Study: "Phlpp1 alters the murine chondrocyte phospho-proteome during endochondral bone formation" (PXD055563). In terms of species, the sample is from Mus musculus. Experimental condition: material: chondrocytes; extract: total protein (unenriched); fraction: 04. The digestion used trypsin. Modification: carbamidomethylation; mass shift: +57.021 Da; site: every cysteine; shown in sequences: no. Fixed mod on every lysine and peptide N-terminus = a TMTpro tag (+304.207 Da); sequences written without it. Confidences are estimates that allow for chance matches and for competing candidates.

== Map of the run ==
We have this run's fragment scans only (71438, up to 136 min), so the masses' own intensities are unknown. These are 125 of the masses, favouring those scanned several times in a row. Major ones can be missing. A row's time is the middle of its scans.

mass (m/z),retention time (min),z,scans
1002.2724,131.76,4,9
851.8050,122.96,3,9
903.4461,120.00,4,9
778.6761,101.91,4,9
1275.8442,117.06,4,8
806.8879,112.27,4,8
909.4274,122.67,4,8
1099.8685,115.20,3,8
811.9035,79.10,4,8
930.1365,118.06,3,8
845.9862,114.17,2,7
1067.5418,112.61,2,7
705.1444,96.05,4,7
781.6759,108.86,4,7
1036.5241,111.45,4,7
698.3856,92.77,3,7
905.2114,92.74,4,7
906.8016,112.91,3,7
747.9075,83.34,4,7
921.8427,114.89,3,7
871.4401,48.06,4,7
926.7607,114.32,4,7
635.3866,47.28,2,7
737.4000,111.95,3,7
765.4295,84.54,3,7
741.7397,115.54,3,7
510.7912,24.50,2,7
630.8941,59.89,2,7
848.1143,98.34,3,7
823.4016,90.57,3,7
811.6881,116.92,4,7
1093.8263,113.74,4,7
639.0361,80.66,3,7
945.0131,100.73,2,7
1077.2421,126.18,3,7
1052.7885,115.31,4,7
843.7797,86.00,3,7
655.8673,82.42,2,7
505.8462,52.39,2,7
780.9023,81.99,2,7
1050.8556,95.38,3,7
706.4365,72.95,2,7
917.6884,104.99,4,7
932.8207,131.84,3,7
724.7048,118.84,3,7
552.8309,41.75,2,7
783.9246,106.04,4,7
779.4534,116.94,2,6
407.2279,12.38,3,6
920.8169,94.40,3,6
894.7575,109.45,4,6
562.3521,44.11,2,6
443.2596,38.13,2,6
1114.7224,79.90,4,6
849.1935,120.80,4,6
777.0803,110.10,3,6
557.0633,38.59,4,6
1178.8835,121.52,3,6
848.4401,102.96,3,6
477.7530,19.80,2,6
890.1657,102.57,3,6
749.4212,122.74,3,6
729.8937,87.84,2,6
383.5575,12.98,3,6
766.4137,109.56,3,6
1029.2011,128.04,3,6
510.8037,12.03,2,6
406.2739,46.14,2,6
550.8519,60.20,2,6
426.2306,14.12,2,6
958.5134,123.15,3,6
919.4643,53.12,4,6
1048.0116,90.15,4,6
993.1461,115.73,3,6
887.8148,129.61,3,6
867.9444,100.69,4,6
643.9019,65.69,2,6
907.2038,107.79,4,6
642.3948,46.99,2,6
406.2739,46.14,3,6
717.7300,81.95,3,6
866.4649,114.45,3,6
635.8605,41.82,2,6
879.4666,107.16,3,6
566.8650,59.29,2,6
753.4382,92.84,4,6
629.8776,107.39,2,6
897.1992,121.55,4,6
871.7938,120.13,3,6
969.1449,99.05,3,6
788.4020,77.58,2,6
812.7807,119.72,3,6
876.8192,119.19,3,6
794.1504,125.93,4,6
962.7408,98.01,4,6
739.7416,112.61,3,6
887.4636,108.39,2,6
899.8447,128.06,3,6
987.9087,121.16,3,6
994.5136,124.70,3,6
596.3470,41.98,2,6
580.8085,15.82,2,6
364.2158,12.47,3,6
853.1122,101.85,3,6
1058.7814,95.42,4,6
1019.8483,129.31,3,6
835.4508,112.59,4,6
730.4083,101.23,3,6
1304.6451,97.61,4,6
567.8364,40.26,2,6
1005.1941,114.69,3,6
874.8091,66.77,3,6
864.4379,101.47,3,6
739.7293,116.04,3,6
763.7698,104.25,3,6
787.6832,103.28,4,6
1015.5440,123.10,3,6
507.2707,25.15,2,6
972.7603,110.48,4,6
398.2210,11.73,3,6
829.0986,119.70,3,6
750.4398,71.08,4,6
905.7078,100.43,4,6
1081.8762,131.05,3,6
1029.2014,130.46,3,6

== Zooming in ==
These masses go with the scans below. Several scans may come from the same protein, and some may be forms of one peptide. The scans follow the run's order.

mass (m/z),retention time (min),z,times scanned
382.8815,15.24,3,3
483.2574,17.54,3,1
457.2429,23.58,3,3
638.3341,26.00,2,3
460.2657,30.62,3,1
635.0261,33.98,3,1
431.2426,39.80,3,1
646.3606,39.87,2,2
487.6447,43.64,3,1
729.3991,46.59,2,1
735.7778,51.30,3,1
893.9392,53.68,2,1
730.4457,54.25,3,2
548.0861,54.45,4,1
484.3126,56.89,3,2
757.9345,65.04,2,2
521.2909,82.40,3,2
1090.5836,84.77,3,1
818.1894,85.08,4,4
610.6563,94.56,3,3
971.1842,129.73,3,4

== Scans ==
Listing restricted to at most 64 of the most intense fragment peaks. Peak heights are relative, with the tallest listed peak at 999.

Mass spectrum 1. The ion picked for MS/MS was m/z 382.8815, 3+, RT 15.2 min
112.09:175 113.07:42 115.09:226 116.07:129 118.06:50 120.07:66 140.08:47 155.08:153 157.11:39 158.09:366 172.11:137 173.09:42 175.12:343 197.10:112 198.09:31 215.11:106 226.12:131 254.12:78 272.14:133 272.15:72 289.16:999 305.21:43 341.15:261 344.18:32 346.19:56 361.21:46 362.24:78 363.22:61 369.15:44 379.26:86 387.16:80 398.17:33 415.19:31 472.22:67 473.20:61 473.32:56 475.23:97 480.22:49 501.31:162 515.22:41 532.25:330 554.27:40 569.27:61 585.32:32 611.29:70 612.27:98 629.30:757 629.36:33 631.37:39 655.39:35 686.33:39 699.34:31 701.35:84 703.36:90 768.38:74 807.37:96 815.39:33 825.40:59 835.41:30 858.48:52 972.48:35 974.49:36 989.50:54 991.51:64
Assigned peaks:
m/z 112.09: R-NH3 immonium
m/z 155.08: internal-PG
m/z 157.11: y1-H2O
m/z 158.09: y1-NH3
m/z 175.12: y1
m/z 215.11: y2-NH3
m/z 226.12: internal-PGA
m/z 272.14: y3-NH3
m/z 289.16: y3
m/z 305.21: whole tag
m/z 341.15: internal-PGAD
m/z 362.24: b1
m/z 387.16: y4-NH3
m/z 398.17: internal-PGADG
m/z 475.23: y5
m/z 501.31: b2-NH3
m/z 515.22: y6-NH3
m/z 532.25: y6
m/z 611.29: y7-H2O
m/z 612.27: y7-NH3
m/z 629.30: y7
m/z 655.39: b4-NH3
m/z 768.38: y8-NH3
m/z 858.48: b6
Rank 1: GRPGADGGR (0.99)
Source protein: Collagen alpha-1(XI) chain (Col11a1, Q61245)

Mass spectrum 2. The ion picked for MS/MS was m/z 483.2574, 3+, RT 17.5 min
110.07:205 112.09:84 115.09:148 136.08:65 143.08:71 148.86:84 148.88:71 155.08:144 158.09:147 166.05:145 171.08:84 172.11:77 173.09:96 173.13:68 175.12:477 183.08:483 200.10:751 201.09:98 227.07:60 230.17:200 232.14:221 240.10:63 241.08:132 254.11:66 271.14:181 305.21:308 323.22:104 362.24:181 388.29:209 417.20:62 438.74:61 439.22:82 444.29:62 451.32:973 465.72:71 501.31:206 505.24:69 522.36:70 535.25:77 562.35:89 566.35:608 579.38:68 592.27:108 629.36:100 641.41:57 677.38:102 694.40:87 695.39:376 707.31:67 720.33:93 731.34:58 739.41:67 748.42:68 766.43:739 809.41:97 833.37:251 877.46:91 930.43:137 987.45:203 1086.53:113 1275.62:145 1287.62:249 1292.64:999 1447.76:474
Assigned peaks:
m/z 112.09: R-NH3 immonium
m/z 158.09: y1-NH3
m/z 175.12: y1
m/z 232.14: y2
m/z 305.21: whole tag
m/z 417.20: y9^2+
m/z 465.72: y10^2+
m/z 501.31: b2-NH3
m/z 505.24: y5
m/z 592.27: y6
m/z 720.33: y8
m/z 833.37: y9
m/z 930.43: y10
m/z 987.45: y11
m/z 1447.76: p
Rank 1: RGPP(+15.99)GASGSEGR (0.90)
Source protein: Collagen alpha-1(XI) chain (Col11a1, Q61245)

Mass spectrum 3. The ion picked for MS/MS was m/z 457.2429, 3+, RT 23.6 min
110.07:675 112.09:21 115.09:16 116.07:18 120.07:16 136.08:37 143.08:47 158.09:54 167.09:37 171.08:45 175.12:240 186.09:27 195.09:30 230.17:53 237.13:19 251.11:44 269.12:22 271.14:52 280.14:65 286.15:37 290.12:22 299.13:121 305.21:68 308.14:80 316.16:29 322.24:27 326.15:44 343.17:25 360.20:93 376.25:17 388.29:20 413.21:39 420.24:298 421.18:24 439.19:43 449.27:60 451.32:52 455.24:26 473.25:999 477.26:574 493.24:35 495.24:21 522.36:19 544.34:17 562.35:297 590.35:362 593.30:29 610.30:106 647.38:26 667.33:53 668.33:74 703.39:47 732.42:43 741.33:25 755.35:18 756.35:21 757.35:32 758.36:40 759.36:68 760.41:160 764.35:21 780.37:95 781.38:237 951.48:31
Assigned peaks:
m/z 110.07: H immonium
m/z 112.09: R-NH3 immonium
m/z 143.08: internal-P(+15.99)G-CO
m/z 158.09: y1-NH3
m/z 167.09: internal-GH-CO
m/z 171.08: internal-P(+15.99)G
m/z 175.12: y1
m/z 186.09: internal-GQ
m/z 195.09: internal-GH
m/z 237.13: y4^2+
m/z 251.11: internal-HP(+15.99)
m/z 286.15: y2-NH3
m/z 299.13: internal-P(+15.99)GQ
m/z 305.21: whole tag
m/z 308.14: internal-P(+15.99)GH
m/z 343.17: y3-NH3
m/z 360.20: y3
m/z 420.24: b1
m/z 421.18: internal-P(+15.99)GHP(+15.99)
m/z 449.27: a2
m/z 455.24: y4-H2O
m/z 473.25: y4
m/z 477.26: b2
m/z 562.35: a3
m/z 590.35: b3
m/z 610.30: y5
m/z 667.33: y6
m/z 703.39: b4
m/z 732.42: a5
m/z 760.41: b5
m/z 780.37: y7
Rank 1: DGLP(+15.99)GHP(+15.99)GQR (0.90)
Source protein: Collagen alpha-1(XI) chain (Col11a1, Q61245) (or a close relative)

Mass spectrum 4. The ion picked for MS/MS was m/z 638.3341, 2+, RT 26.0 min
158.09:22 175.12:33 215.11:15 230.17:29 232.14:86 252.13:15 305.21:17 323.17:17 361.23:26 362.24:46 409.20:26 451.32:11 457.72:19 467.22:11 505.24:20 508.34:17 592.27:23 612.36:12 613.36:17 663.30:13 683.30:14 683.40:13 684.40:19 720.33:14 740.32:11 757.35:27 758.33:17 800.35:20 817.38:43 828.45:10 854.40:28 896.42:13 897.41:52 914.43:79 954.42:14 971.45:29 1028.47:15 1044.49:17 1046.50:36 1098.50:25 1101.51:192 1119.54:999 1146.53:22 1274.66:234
Against scan 2, this peptide measures about 172.10 Da lighter. Shared peaks include scan 2's y1, y2, y5, y6 and y8.
Assigned peaks:
m/z 158.09: y1-NH3
m/z 175.12: y1
m/z 215.11: y2-NH3
m/z 232.14: y2
m/z 252.13: internal-PPG
m/z 305.21: whole tag
m/z 323.17: internal-PPGA
m/z 362.24: b1
m/z 409.20: y9^2+
m/z 457.72: y10^2+
m/z 467.22: internal-PPGASG
m/z 505.24: y5
m/z 592.27: y6
m/z 613.36: b4
m/z 663.30: y7
m/z 684.40: b5
m/z 720.33: y8
m/z 800.35: y9-NH3
m/z 817.38: y9
m/z 828.45: b7
m/z 896.42: y10-H2O
m/z 897.41: y10-NH3
m/z 914.43: y10
Rank 1: GPPGASGSEGR (0.99)
Source protein: Collagen alpha-1(XI) chain (Col11a1, Q61245)

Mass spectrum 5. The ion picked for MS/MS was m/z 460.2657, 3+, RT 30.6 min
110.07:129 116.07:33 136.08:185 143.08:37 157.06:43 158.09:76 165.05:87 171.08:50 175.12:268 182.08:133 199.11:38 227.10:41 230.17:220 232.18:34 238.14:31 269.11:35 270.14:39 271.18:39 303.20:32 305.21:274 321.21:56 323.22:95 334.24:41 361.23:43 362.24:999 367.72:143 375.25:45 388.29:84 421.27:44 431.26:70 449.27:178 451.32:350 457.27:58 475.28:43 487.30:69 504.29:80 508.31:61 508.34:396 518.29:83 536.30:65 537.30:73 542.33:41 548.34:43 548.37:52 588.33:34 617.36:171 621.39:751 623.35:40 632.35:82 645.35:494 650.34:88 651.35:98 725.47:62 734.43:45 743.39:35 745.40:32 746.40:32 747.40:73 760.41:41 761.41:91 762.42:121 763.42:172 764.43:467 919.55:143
Assigned peaks:
m/z 143.08: internal-P(+15.99)G-CO
m/z 171.08: internal-P(+15.99)G
m/z 199.11: internal-P(+15.99)P(+15.99)-CO
m/z 227.10: internal-P(+15.99)P(+15.99)
m/z 305.21: whole tag
m/z 334.24: a1
m/z 362.24: b1
m/z 367.72: y4^2+
m/z 451.32: y1
m/z 457.27: b2-H2O
m/z 475.28: b2
m/z 508.34: y2
m/z 588.33: b3
m/z 617.36: a4
m/z 621.39: y3
m/z 645.35: b4
m/z 734.43: y4
Rank 1: GP(+15.99)P(+15.99)GP(+15.99)P(+15.99)GK (0.90)
Source protein: Collagen alpha-1(XI) chain (Col11a1, Q61245) (or a close relative)

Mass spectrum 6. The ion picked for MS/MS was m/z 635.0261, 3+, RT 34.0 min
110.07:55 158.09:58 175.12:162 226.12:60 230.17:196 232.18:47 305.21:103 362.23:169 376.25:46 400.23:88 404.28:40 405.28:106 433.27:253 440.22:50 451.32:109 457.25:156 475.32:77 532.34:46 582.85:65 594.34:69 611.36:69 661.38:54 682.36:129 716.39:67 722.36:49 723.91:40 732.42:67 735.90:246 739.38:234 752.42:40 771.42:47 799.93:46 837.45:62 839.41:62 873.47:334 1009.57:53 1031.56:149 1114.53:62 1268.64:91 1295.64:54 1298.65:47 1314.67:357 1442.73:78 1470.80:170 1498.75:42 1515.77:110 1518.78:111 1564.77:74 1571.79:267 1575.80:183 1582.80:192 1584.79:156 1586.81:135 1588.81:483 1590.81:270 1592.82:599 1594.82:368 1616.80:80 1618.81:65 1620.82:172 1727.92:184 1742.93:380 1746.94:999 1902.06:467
Assigned peaks: nothing assigned
Rank 1: unidentified

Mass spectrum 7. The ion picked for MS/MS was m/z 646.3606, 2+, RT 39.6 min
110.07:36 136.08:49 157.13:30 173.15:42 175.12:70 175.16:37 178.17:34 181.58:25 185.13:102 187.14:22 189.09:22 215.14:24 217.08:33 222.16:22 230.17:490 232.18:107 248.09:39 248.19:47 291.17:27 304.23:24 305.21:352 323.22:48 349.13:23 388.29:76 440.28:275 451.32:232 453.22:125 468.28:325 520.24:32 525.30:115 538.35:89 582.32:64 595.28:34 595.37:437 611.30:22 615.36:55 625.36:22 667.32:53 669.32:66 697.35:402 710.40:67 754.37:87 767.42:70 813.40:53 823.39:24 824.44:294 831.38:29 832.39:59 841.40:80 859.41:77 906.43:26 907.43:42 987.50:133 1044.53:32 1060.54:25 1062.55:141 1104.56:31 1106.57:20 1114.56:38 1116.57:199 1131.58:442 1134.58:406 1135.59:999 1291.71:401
Assigned peaks:
m/z 136.08: Y immonium
m/z 305.21: whole tag
m/z 440.28: a1
m/z 451.32: y1
m/z 468.28: b1
m/z 525.30: b2
m/z 538.35: y2
m/z 582.32: b3
m/z 595.37: y3
m/z 697.35: b4
m/z 710.40: y4
m/z 754.37: b5
m/z 767.42: y5
m/z 813.40: a6
m/z 823.39: b6-H2O
m/z 824.44: y6
m/z 841.40: b6
m/z 1291.71: p
Rank 1: YGGDGSK (0.99)
Source protein: Collagen alpha-1(XI) chain (Col11a1, Q61245)

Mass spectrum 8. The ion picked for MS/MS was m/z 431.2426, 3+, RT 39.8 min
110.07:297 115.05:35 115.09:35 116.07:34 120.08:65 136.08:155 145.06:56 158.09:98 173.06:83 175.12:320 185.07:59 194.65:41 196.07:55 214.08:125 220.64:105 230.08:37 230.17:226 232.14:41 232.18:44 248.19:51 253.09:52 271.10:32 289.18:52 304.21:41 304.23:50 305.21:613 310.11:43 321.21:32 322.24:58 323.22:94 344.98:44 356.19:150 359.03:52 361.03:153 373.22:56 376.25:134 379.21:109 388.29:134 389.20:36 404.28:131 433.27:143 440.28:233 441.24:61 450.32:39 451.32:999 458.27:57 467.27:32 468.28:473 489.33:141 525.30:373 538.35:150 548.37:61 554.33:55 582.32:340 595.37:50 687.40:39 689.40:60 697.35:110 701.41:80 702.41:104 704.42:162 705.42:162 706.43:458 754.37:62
Same neutral mass as scan 7, in a different charge state and at about the same time. Recurring here: scan 7's b1, b2, b3, b4, b5, y1, y2 and y3.
Assigned peaks:
m/z 136.08: Y immonium
m/z 230.08: internal-GGD
m/z 289.18: y3-H2O^2+
m/z 305.21: whole tag
m/z 440.28: a1
m/z 451.32: y1
m/z 468.28: b1
m/z 525.30: b2
m/z 538.35: y2
m/z 554.33: a3
m/z 582.32: b3
m/z 595.37: y3
m/z 697.35: b4
m/z 754.37: b5
Rank 1: YGGDGSK (0.99)
Source protein: Collagen alpha-1(XI) chain (Col11a1, Q61245)

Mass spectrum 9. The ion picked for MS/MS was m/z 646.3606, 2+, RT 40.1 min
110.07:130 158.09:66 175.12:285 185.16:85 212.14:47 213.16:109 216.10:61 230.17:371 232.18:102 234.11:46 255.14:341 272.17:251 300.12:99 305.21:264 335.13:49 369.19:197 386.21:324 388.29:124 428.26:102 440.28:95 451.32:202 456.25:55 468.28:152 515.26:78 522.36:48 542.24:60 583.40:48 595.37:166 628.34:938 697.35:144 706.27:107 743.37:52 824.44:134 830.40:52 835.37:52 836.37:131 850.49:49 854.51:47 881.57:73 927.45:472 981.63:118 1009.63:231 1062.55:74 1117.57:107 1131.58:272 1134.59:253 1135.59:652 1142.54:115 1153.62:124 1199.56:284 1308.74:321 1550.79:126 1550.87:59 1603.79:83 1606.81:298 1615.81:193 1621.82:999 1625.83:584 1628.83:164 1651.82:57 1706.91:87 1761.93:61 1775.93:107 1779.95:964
Same precursor as scan 7 and at about the same time. Shared peaks include scan 7's b1, b4, y1, y3 and y6.
Assigned peaks:
m/z 305.21: whole tag
m/z 440.28: a1
m/z 451.32: y1
m/z 468.28: b1
m/z 595.37: y3
m/z 697.35: b4
m/z 824.44: y6
Rank 1: YGGDGSK (0.85)
Source protein: Collagen alpha-1(XI) chain (Col11a1, Q61245)

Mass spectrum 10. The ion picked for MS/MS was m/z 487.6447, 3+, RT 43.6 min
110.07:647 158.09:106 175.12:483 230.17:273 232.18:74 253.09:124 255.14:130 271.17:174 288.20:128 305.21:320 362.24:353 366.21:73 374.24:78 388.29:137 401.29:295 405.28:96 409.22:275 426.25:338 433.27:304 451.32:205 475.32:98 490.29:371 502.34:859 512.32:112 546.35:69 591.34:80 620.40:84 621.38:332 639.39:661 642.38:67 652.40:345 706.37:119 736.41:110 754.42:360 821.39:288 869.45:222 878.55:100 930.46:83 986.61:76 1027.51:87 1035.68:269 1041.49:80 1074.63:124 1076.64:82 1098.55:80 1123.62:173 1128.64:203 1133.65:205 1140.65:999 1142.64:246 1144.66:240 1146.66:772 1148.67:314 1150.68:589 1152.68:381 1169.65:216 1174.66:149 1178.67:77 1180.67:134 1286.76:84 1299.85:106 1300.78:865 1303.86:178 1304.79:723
Assigned peaks:
m/z 158.09: y1-NH3
m/z 175.12: y1
m/z 255.14: y2-NH3
m/z 305.21: whole tag
m/z 362.24: b1
m/z 409.22: y4-NH3
m/z 426.25: y4
m/z 475.32: b2
m/z 546.35: b3
m/z 986.61: y7
m/z 1035.68: b5
Rank 1: GIAGKPGPR (0.90)
Source protein: Collagen alpha-1(XI) chain (Col11a1, Q61245)
Apparently also in the isolation window: GAGTDDHTLIR [z=3] - y2 288.20, y3 401.29, b2 433.27, b3 490.29, y4 502.34, b4 591.34, y5 639.39, b5 706.37, y6 754.42, b6 821.39, y7 869.45, y9 1027.51, y10 1098.55

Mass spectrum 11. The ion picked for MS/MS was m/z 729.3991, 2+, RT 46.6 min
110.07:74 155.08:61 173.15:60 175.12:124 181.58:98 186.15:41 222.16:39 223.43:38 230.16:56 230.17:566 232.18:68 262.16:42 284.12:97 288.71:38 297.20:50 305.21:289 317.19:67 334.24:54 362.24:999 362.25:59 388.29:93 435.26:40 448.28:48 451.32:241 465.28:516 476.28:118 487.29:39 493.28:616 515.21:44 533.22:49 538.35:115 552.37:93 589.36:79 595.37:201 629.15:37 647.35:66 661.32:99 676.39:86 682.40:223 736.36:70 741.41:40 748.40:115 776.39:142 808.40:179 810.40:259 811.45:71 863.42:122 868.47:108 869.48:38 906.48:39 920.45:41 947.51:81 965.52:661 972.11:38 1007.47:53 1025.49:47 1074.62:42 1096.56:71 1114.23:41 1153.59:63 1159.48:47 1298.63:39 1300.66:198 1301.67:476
Assigned peaks:
m/z 155.08: internal-PG
m/z 284.12: internal-PGE
m/z 305.21: whole tag
m/z 334.24: a1
m/z 362.24: b1
m/z 451.32: y1
m/z 465.28: a2
m/z 493.28: b2
m/z 515.21: internal-PGESGS
m/z 538.35: y2
m/z 595.37: y3
m/z 647.35: b4
m/z 682.40: y4
m/z 748.40: a5
m/z 776.39: b5
m/z 811.45: y5
m/z 863.42: b6
m/z 868.47: y6
m/z 920.45: b7
m/z 947.51: y7-H2O
m/z 965.52: y7
m/z 1007.47: b8
m/z 1096.56: y8
Rank 1: GMPGESGSK (0.99)
Source protein: Collagen alpha-1(XI) chain (Col11a1, Q61245)
Apparently also in the isolation window: GNLSTETK [z=2] - b2 476.28, y2 552.37, b3 589.36, b4 676.39, y5 869.48, b6 906.48

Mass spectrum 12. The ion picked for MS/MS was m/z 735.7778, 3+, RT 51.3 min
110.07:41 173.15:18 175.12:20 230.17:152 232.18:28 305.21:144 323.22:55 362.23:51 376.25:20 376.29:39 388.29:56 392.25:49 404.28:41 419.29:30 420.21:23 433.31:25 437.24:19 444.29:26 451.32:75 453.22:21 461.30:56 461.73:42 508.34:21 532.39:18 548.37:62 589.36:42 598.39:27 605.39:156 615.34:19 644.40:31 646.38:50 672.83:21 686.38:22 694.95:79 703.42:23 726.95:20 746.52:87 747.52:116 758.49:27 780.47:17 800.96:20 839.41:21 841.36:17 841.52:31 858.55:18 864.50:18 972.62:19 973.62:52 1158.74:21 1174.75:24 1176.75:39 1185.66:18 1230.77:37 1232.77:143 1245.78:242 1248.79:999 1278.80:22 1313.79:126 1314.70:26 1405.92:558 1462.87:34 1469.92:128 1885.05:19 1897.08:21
Assigned peaks:
m/z 305.21: whole tag
m/z 362.23: b1
m/z 433.31: a2
m/z 451.32: y1
m/z 461.30: b2
m/z 508.34: y2
m/z 589.36: b3
m/z 598.39: y6^2+
m/z 605.39: y3
m/z 646.38: b4
m/z 780.47: y10^2+
m/z 800.96: b11^2+
m/z 864.50: y12-NH3^2+
m/z 1462.87: y9
Rank 1: GVQGPP(+15.99)GPTGKPGK (0.35)
Source protein: Collagen alpha-1(XI) chain (Col11a1, Q61245), if the peptide is right

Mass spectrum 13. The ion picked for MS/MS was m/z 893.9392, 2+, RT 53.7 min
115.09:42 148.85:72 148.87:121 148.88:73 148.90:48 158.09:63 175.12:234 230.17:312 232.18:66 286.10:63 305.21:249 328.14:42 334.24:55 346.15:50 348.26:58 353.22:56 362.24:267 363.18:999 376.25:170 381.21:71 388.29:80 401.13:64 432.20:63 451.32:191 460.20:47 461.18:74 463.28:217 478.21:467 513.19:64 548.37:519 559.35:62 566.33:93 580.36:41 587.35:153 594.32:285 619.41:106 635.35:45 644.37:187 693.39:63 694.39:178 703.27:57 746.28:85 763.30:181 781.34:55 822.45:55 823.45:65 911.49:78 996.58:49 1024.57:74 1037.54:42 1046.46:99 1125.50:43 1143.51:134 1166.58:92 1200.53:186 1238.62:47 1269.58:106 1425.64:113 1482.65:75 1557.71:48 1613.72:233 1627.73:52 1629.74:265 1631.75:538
Assigned peaks:
m/z 158.09: y1-NH3
m/z 175.12: y1
m/z 286.10: internal-P(+15.99)GD
m/z 305.21: whole tag
m/z 334.24: a1
m/z 346.15: y3-NH3
m/z 362.24: b1
m/z 363.18: y3
m/z 381.21: internal-PP(+15.99)GL
m/z 401.13: internal-P(+15.99)GDD
m/z 460.20: y4-H2O
m/z 461.18: y4-NH3
m/z 478.21: y4
m/z 559.35: a3
m/z 587.35: b3
m/z 644.37: b4
m/z 746.28: y7-NH3
m/z 763.30: y7
m/z 911.49: b7
m/z 996.58: a8
m/z 1024.57: b8
m/z 1046.46: y10
m/z 1125.50: y11-H2O
m/z 1143.51: y11
m/z 1200.53: y12
m/z 1425.64: y14
Rank 1: GPQGPP(+15.99)GLP(+15.99)GDDGMR (0.75)
Source protein: Collagen alpha-1(XI) chain (Col11a1, Q61245), if the peptide is right

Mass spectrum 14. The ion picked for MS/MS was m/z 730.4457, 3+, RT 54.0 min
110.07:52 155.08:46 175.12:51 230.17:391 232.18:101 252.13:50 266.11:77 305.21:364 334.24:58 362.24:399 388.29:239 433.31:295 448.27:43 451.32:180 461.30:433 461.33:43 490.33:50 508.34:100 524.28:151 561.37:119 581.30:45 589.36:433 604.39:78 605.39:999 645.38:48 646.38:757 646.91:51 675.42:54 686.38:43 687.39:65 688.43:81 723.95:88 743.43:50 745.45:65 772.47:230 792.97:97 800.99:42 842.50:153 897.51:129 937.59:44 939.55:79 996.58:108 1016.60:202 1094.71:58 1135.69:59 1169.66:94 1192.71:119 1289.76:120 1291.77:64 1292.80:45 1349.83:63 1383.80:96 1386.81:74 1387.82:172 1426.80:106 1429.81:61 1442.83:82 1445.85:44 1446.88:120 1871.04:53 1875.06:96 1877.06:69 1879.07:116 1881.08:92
Assigned peaks:
m/z 155.08: internal-GP
m/z 252.13: internal-GPP
m/z 305.21: whole tag
m/z 334.24: a1
m/z 362.24: b1
m/z 433.31: a2
m/z 451.32: y1
m/z 461.30: b2
m/z 490.33: y2-H2O
m/z 508.34: y2
m/z 561.37: a3
m/z 589.36: b3
m/z 605.39: y3
m/z 646.38: b4
m/z 646.91: y7^2+
m/z 675.42: y8^2+
m/z 688.43: internal-PTGK
m/z 723.95: y9^2+
m/z 743.43: b5
m/z 772.47: y10^2+
m/z 792.97: b11^2+
m/z 800.99: y11^2+
m/z 842.50: internal-PGPTGK
m/z 897.51: b7
m/z 1094.71: y5
m/z 1349.83: y8
m/z 1446.88: y9
Rank 1: GVQGPPGPTGKPGK (0.99)
Source protein: Collagen alpha-1(XI) chain (Col11a1, Q61245)

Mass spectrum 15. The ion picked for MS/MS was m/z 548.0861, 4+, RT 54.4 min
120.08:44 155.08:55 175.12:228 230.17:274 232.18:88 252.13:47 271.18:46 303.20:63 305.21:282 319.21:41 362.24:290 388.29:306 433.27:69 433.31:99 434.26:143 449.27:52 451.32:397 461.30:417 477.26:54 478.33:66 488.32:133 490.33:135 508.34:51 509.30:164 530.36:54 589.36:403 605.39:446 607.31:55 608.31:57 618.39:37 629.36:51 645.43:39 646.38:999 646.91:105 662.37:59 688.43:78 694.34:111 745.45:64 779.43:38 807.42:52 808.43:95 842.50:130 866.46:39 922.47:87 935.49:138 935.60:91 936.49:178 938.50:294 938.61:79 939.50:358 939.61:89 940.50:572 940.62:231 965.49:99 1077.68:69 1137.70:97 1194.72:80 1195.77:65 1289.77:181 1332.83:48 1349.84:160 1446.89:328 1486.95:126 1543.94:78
The same neutral mass as scan 14, at another charge and at about the same time. Recurring here: that scan's b3, b4, y1, y2, y3, y7^2+, y8 and y9.
Assigned peaks:
m/z 155.08: internal-GP
m/z 252.13: internal-GPP
m/z 303.20: y3^2+
m/z 305.21: whole tag
m/z 362.24: b1
m/z 433.31: a2
m/z 451.32: y1
m/z 461.30: b2
m/z 508.34: y2
m/z 530.36: internal-KP
m/z 589.36: b3
m/z 605.39: y3
m/z 618.39: a4
m/z 629.36: b4-NH3
m/z 646.38: b4
m/z 646.91: y7^2+
m/z 688.43: internal-PTGK
m/z 842.50: internal-PGPTGK
m/z 1195.77: y6
m/z 1349.84: y8
m/z 1446.89: y9
m/z 1543.94: y10
Rank 1: GVQGPPGPTGKPGK (0.99)
Source protein: Collagen alpha-1(XI) chain (Col11a1, Q61245)

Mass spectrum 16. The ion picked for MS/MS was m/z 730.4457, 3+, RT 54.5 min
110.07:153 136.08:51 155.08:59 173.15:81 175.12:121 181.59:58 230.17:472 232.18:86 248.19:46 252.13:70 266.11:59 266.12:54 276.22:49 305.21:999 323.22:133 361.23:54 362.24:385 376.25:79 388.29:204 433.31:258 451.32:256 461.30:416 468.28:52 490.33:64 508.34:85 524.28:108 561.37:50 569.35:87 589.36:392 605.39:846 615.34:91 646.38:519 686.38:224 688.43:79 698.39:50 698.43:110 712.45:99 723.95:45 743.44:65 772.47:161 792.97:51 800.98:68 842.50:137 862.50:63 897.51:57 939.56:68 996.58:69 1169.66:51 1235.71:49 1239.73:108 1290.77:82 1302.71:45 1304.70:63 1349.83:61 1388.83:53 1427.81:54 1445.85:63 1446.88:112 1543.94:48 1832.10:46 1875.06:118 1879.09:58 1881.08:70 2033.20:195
The same precursor as scan 14. Shared peaks include scan 14's y1, y2, y3, y8, y9, y9^2+, y10^2+ and y11^2+.
Assigned peaks:
m/z 155.08: internal-GP
m/z 252.13: internal-GPP
m/z 305.21: whole tag
m/z 362.24: b1
m/z 433.31: a2
m/z 451.32: y1
m/z 461.30: b2
m/z 490.33: y2-H2O
m/z 508.34: y2
m/z 561.37: a3
m/z 589.36: b3
m/z 605.39: y3
m/z 646.38: b4
m/z 688.43: internal-PTGK
m/z 723.95: y9^2+
m/z 743.44: b5
m/z 772.47: y10^2+
m/z 792.97: b11^2+
m/z 800.98: y11^2+
m/z 842.50: internal-PGPTGK
m/z 897.51: b7
m/z 1349.83: y8
m/z 1446.88: y9
m/z 1543.94: y10
Rank 1: GVQGPPGPTGKPGK (0.99)
Source protein: Collagen alpha-1(XI) chain (Col11a1, Q61245)

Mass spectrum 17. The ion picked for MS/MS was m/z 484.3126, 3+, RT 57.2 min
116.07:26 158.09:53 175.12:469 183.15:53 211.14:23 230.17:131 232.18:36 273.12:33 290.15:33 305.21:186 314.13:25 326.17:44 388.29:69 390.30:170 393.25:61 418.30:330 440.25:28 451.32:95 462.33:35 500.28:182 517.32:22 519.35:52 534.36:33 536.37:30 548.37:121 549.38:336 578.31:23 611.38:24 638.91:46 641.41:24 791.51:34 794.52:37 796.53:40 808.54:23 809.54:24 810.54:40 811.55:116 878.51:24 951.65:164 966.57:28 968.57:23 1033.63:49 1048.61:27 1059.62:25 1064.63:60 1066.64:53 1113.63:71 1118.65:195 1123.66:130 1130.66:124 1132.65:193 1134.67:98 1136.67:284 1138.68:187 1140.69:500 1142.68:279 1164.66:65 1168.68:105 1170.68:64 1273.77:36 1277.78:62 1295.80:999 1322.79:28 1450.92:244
Assigned peaks:
m/z 158.09: y1-NH3
m/z 175.12: y1
m/z 273.12: y2-NH3
m/z 290.15: y2
m/z 305.21: whole tag
m/z 326.17: internal-PLD
m/z 390.30: a1
m/z 418.30: b1
m/z 500.28: y4
m/z 517.32: y6^2+
m/z 519.35: b2
m/z 638.91: b6^2+
m/z 951.65: b3
m/z 1033.63: y6
m/z 1450.92: p
Rank 1: ITKPLDR (0.98)
Source protein: Collagen alpha-1(XI) chain (Col11a1, Q61245)

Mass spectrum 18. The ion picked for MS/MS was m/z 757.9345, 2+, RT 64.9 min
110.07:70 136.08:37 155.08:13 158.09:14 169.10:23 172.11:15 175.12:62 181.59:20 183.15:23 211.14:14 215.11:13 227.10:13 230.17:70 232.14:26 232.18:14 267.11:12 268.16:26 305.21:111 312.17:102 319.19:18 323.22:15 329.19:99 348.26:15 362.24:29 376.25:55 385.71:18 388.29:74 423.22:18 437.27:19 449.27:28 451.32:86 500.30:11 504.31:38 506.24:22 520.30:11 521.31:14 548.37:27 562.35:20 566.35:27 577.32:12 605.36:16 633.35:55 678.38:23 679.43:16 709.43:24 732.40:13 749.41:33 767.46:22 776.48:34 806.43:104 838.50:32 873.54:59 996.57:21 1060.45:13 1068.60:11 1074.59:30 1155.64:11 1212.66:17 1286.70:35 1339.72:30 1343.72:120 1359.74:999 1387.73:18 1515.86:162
Assigned peaks:
m/z 158.09: y1-NH3
m/z 175.12: y1
m/z 215.11: y2-NH3
m/z 232.14: y2
m/z 305.21: whole tag
m/z 312.17: y3-NH3
m/z 329.19: y3
m/z 362.24: b1
m/z 449.27: b2
m/z 520.30: b3
m/z 577.32: b4
m/z 678.38: b5
m/z 709.43: y7
m/z 749.41: b6
m/z 806.43: b7
Rank 1: GSAGTAGPIGLPGR (0.99)
Source protein: Collagen alpha-1(XI) chain (Col11a1, Q61245)

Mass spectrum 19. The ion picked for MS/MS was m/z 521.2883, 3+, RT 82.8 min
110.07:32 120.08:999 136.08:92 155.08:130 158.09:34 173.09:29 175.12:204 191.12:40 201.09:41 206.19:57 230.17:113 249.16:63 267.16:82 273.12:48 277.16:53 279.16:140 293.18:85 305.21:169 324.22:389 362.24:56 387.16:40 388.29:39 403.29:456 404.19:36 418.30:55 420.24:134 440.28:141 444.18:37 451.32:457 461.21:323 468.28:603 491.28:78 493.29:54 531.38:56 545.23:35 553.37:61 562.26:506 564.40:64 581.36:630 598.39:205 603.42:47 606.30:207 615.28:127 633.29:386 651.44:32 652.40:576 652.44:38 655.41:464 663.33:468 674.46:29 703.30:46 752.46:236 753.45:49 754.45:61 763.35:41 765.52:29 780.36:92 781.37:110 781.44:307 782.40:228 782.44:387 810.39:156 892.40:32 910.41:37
Assigned peaks:
m/z 120.08: F immonium
m/z 305.21: whole tag
m/z 362.24: b1
m/z 451.32: y1
m/z 491.28: b2
m/z 581.36: y2-NH3
m/z 598.39: y2
m/z 606.30: b3
m/z 655.41: y3
m/z 663.33: b4
m/z 752.46: y4
m/z 782.40: a5
m/z 810.39: b5
Rank 1: GEDGFPGFK (0.99)
Source protein: Collagen alpha-1(XI) chain (Col11a1, Q61245) (or a close relative)
Apparently also in the isolation window: YLAEFATGNDR [z=3] - y1 175.12, y3 404.19, y4 461.21, y5 562.26, y6 633.29, b3 652.40, y7 780.36, b4 781.44

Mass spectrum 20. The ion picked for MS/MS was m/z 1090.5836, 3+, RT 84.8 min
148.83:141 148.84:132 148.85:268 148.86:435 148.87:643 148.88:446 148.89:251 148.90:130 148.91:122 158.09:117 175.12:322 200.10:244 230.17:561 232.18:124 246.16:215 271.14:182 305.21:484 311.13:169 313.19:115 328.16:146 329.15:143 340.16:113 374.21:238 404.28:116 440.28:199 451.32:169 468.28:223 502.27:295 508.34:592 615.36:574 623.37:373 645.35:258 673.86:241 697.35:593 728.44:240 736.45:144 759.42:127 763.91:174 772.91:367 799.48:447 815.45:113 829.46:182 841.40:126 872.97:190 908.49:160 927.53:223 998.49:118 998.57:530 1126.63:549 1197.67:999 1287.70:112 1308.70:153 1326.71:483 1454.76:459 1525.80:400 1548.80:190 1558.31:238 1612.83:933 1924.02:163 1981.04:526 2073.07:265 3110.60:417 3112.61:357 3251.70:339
Assigned peaks: nothing assigned
Rank 1: no confident match

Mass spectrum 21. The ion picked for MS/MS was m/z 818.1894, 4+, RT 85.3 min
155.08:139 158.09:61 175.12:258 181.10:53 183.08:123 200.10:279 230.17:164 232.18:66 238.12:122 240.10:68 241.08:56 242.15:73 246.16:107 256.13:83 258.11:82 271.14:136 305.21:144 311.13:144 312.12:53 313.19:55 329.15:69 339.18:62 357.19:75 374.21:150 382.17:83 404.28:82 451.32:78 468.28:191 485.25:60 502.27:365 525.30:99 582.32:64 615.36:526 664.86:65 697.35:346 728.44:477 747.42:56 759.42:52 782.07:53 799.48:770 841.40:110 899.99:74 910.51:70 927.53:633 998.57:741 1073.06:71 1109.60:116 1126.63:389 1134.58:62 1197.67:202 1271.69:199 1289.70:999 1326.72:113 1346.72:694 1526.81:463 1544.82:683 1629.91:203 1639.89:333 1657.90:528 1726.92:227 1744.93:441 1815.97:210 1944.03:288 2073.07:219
Assigned peaks:
m/z 158.09: y1-NH3
m/z 175.12: y1
m/z 200.10: internal-AQ
m/z 240.10: internal-QE-H2O
m/z 242.15: internal-LQ
m/z 246.16: y2
m/z 258.11: internal-QE
m/z 271.14: internal-AQA
m/z 305.21: whole tag
m/z 311.13: internal-AQE-H2O
m/z 313.19: internal-QAI
m/z 329.15: internal-AQE
m/z 357.19: y3-NH3
m/z 374.21: y3
m/z 468.28: b1
m/z 485.25: y4-NH3
m/z 502.27: y4
m/z 525.30: b2
m/z 582.32: b3
m/z 615.36: y5
m/z 697.35: b4
m/z 728.44: y6
m/z 799.48: y7
m/z 841.40: b6
m/z 910.51: y8-NH3
m/z 927.53: y8
m/z 998.57: y9
m/z 1109.60: y10-NH3
m/z 1126.63: y10
m/z 1197.67: y11
m/z 1326.72: y12
m/z 1526.81: b10-H2O
m/z 1544.82: b10
m/z 1629.91: a11
m/z 1639.89: b11-H2O
m/z 1657.90: b11
m/z 1726.92: b12-H2O
m/z 1744.93: b12
m/z 1815.97: b13
m/z 1944.03: b14
m/z 2073.07: b15
Rank 1: YGGDGSKGP(+15.99)TISAQEAQAQAILQQAR (0.30)
Source protein: Collagen alpha-1(XI) chain (Col11a1, Q61245), if the peptide is right

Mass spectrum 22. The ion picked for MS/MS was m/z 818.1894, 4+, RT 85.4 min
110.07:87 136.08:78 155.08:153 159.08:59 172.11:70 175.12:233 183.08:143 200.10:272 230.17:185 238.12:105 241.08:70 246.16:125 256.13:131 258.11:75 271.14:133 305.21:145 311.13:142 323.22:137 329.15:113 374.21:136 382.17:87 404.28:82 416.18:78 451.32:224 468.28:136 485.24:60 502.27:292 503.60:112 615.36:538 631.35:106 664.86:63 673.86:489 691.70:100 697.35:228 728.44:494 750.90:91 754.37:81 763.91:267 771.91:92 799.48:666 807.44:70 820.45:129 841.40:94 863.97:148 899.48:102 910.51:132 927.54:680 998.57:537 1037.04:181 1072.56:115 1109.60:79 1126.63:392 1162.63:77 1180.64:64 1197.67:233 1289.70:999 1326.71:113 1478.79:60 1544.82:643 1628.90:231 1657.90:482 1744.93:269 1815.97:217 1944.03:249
Assigned peaks:
m/z 136.08: Y immonium
m/z 159.08: internal-SA
m/z 172.11: internal-AQ-CO
m/z 175.12: y1
m/z 200.10: internal-AQ
m/z 246.16: y2
m/z 258.11: internal-QE
m/z 271.14: internal-AQA
m/z 305.21: whole tag
m/z 311.13: internal-AQE-H2O
m/z 329.15: internal-AQE
m/z 374.21: y3
m/z 416.18: internal-SAQE
m/z 468.28: b1
m/z 485.24: y4-NH3
m/z 502.27: y4
m/z 615.36: y5
m/z 697.35: b4
m/z 728.44: y6
m/z 754.37: b5
m/z 763.91: b10-H2O^2+
m/z 799.48: y7
m/z 820.45: b11-H2O^2+
m/z 841.40: b6
m/z 863.97: b12-H2O^2+
m/z 899.48: b13-H2O^2+
m/z 910.51: y8-NH3
m/z 927.54: y8
m/z 998.57: y9
m/z 1037.04: b15^2+
m/z 1072.56: b16^2+
m/z 1109.60: y10-NH3
m/z 1126.63: y10
m/z 1180.64: y11-NH3
m/z 1197.67: y11
m/z 1326.71: y12
m/z 1544.82: b10
m/z 1657.90: b11
m/z 1744.93: b12
m/z 1815.97: b13
m/z 1944.03: b14
Rank 1: YGGDGSKGP(+15.99)TISAQEAQAQAILQQAR (0.40)
Source protein: Collagen alpha-1(XI) chain (Col11a1, Q61245), if the peptide is right

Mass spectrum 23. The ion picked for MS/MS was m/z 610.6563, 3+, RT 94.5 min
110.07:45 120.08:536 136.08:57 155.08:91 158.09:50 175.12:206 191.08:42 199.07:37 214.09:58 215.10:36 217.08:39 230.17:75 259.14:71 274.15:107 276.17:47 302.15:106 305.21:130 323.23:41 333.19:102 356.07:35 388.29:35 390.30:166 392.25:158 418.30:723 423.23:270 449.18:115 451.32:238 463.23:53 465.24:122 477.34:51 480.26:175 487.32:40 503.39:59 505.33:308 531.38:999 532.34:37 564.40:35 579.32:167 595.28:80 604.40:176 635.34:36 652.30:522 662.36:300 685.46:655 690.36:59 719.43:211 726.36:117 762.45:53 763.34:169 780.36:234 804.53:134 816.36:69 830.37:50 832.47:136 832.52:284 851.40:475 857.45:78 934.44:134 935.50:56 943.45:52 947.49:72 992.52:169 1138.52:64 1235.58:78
Assigned peaks:
m/z 120.08: F immonium
m/z 158.09: y1-NH3
m/z 175.12: y1
m/z 259.14: y2-NH3
m/z 276.17: y2
m/z 305.21: whole tag
m/z 333.19: y3
m/z 392.25: b1
m/z 463.23: y4-NH3
m/z 477.34: a2
m/z 480.26: y4
m/z 487.32: b2-H2O
m/z 505.33: b2
m/z 579.32: y5
m/z 604.40: b3
m/z 662.36: y6-CH4SO
m/z 719.43: b4
m/z 726.36: y6
m/z 832.47: y8-CH4SO
Rank 1: SIVDTNGIM(+15.99)VFGTR (0.90)
Source protein: Collagen alpha-1(XI) chain (Col11a1, Q61245)

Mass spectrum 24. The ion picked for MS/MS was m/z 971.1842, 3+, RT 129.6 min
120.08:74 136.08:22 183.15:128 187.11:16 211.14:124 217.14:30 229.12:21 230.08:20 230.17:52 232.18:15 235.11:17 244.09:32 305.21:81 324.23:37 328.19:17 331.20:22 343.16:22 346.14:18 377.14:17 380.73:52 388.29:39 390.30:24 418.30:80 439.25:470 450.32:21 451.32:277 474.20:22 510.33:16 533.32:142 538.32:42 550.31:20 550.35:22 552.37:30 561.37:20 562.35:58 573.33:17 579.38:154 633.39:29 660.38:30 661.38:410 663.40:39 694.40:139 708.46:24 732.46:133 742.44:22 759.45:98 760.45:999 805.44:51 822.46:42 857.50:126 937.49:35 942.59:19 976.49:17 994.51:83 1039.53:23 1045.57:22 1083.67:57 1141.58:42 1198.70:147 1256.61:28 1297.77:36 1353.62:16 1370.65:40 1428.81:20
Assigned peaks:
m/z 120.08: F immonium
m/z 183.15: internal-PI-CO
m/z 211.14: internal-PI
m/z 229.12: internal-ID
m/z 230.08: internal-ND
m/z 244.09: internal-DQ
m/z 305.21: whole tag
m/z 324.23: internal-PII
m/z 328.19: internal-IDV
m/z 343.16: internal-DQV
m/z 346.14: internal-DVM
m/z 377.14: internal-NDF
m/z 390.30: a1
m/z 418.30: b1
m/z 439.25: internal-PIID
m/z 451.32: y1
m/z 474.20: internal-MIND
m/z 533.32: b2
m/z 538.32: internal-PIIDV
m/z 561.37: y2-H2O
m/z 562.35: y2-NH3
m/z 579.38: y2
m/z 633.39: a3
m/z 661.38: b3
m/z 694.40: y3
m/z 732.46: a4
m/z 742.44: b4-H2O
m/z 760.45: b4
m/z 805.44: y4-NH3
m/z 822.46: y4
m/z 857.50: b5
m/z 937.49: y5
m/z 994.51: y6
m/z 1083.67: b7
m/z 1141.58: y7
m/z 1198.70: b8
m/z 1256.61: y8
m/z 1297.77: b9
m/z 1353.62: y9-NH3
m/z 1370.65: y9
m/z 1428.81: b10
Rank 1: IDQVPIIDVMINDFGDQN(+0.98)QK (0.99)
Source protein: Collagen alpha-1(XI) chain (Col11a1, Q61245)

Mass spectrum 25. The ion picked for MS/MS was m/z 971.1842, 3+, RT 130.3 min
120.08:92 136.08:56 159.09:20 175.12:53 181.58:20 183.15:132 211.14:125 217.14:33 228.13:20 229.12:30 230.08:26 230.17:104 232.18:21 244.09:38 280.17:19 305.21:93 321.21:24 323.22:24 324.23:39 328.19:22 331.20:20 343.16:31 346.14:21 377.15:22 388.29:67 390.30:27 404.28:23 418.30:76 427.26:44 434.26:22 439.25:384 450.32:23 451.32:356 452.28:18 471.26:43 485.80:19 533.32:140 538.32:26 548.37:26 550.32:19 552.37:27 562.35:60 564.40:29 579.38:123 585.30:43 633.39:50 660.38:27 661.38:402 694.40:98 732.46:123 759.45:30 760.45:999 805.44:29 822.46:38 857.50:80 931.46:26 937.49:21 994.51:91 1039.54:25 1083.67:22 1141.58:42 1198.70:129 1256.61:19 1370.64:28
The same precursor as scan 24. The peaks in common include that scan's y2, y3, y4, y5, y6, y7, y8 and y9.
Assigned peaks:
m/z 120.08: F immonium
m/z 183.15: internal-PI-CO
m/z 211.14: internal-PI
m/z 228.13: internal-QV
m/z 229.12: internal-ID
m/z 230.08: internal-ND
m/z 244.09: internal-DQ
m/z 305.21: whole tag
m/z 324.23: internal-PII
m/z 328.19: internal-IDV
m/z 343.16: internal-DQV
m/z 346.14: internal-DVM
m/z 377.15: internal-NDF
m/z 390.30: a1
m/z 418.30: b1
m/z 439.25: internal-PIID
m/z 451.32: y1
m/z 533.32: b2
m/z 538.32: internal-PIIDV
m/z 562.35: y2-NH3
m/z 579.38: y2
m/z 633.39: a3
m/z 661.38: b3
m/z 694.40: y3
m/z 732.46: a4
m/z 760.45: b4
m/z 805.44: y4-NH3
m/z 822.46: y4
m/z 857.50: b5
m/z 937.49: y5
m/z 994.51: y6
m/z 1083.67: b7
m/z 1141.58: y7
m/z 1198.70: b8
m/z 1256.61: y8
m/z 1370.64: y9
Rank 1: IDQVPIIDVMINDFGDQN(+0.98)QK (0.99)
Source protein: Collagen alpha-1(XI) chain (Col11a1, Q61245)

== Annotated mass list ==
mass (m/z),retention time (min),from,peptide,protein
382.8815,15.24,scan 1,GRPGADGGR,Col11a1
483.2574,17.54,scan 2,RGPP(+15.99)GASGSEGR,Col11a1
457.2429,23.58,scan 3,DGLP(+15.99)GHP(+15.99)GQR,Col11a1 (or a close relative)
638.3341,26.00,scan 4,GPPGASGSEGR,Col11a1
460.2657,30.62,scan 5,GP(+15.99)P(+15.99)GP(+15.99)P(+15.99)GK,Col11a1 (or a close relative)
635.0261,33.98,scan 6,unknown,-
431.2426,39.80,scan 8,YGGDGSK,Col11a1
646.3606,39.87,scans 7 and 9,YGGDGSK,Col11a1
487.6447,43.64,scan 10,GIAGKPGPR,Col11a1
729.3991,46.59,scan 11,GMPGESGSK,Col11a1
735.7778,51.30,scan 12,GVQGPP(+15.99)GPTGKPGK (only a guess),"Col11a1, if the peptide is right"
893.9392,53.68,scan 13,GPQGPP(+15.99)GLP(+15.99)GDDGMR (uncertain),"Col11a1, if the peptide is right"
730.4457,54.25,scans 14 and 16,GVQGPPGPTGKPGK,Col11a1
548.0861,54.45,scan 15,GVQGPPGPTGKPGK,Col11a1
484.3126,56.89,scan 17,ITKPLDR,Col11a1
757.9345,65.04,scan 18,GSAGTAGPIGLPGR,Col11a1
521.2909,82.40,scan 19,GEDGFPGFK,Col11a1 (or a close relative)
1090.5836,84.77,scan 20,unknown,-
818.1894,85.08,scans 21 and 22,YGGDGSKGP(+15.99)TISAQEAQAQAILQQAR (only a guess),"Col11a1, if the peptide is right"
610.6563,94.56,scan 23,SIVDTNGIM(+15.99)VFGTR,Col11a1
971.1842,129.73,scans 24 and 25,IDQVPIIDVMINDFGDQN(+0.98)QK,Col11a1

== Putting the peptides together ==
- Scans 1, 2, 3, 4, 5, 7, 8, 9, 10, 11, 14, 15, 16, 17, 18, 19, 23, 24 and 25: 14 peptides of Collagen alpha-1(XI) chain (Col11a1, Q61245). These scans cover residues 185-191, 195-208, 497-503, 563-576, 578-595, 779-787, 869-877, 940-949, 1061-1074, 1352-1371 and 1773-1792 of its 1804 residues. 3 of the peptides could also come from a close relative. Scans 12, 13, 21 and 22 may belong here too.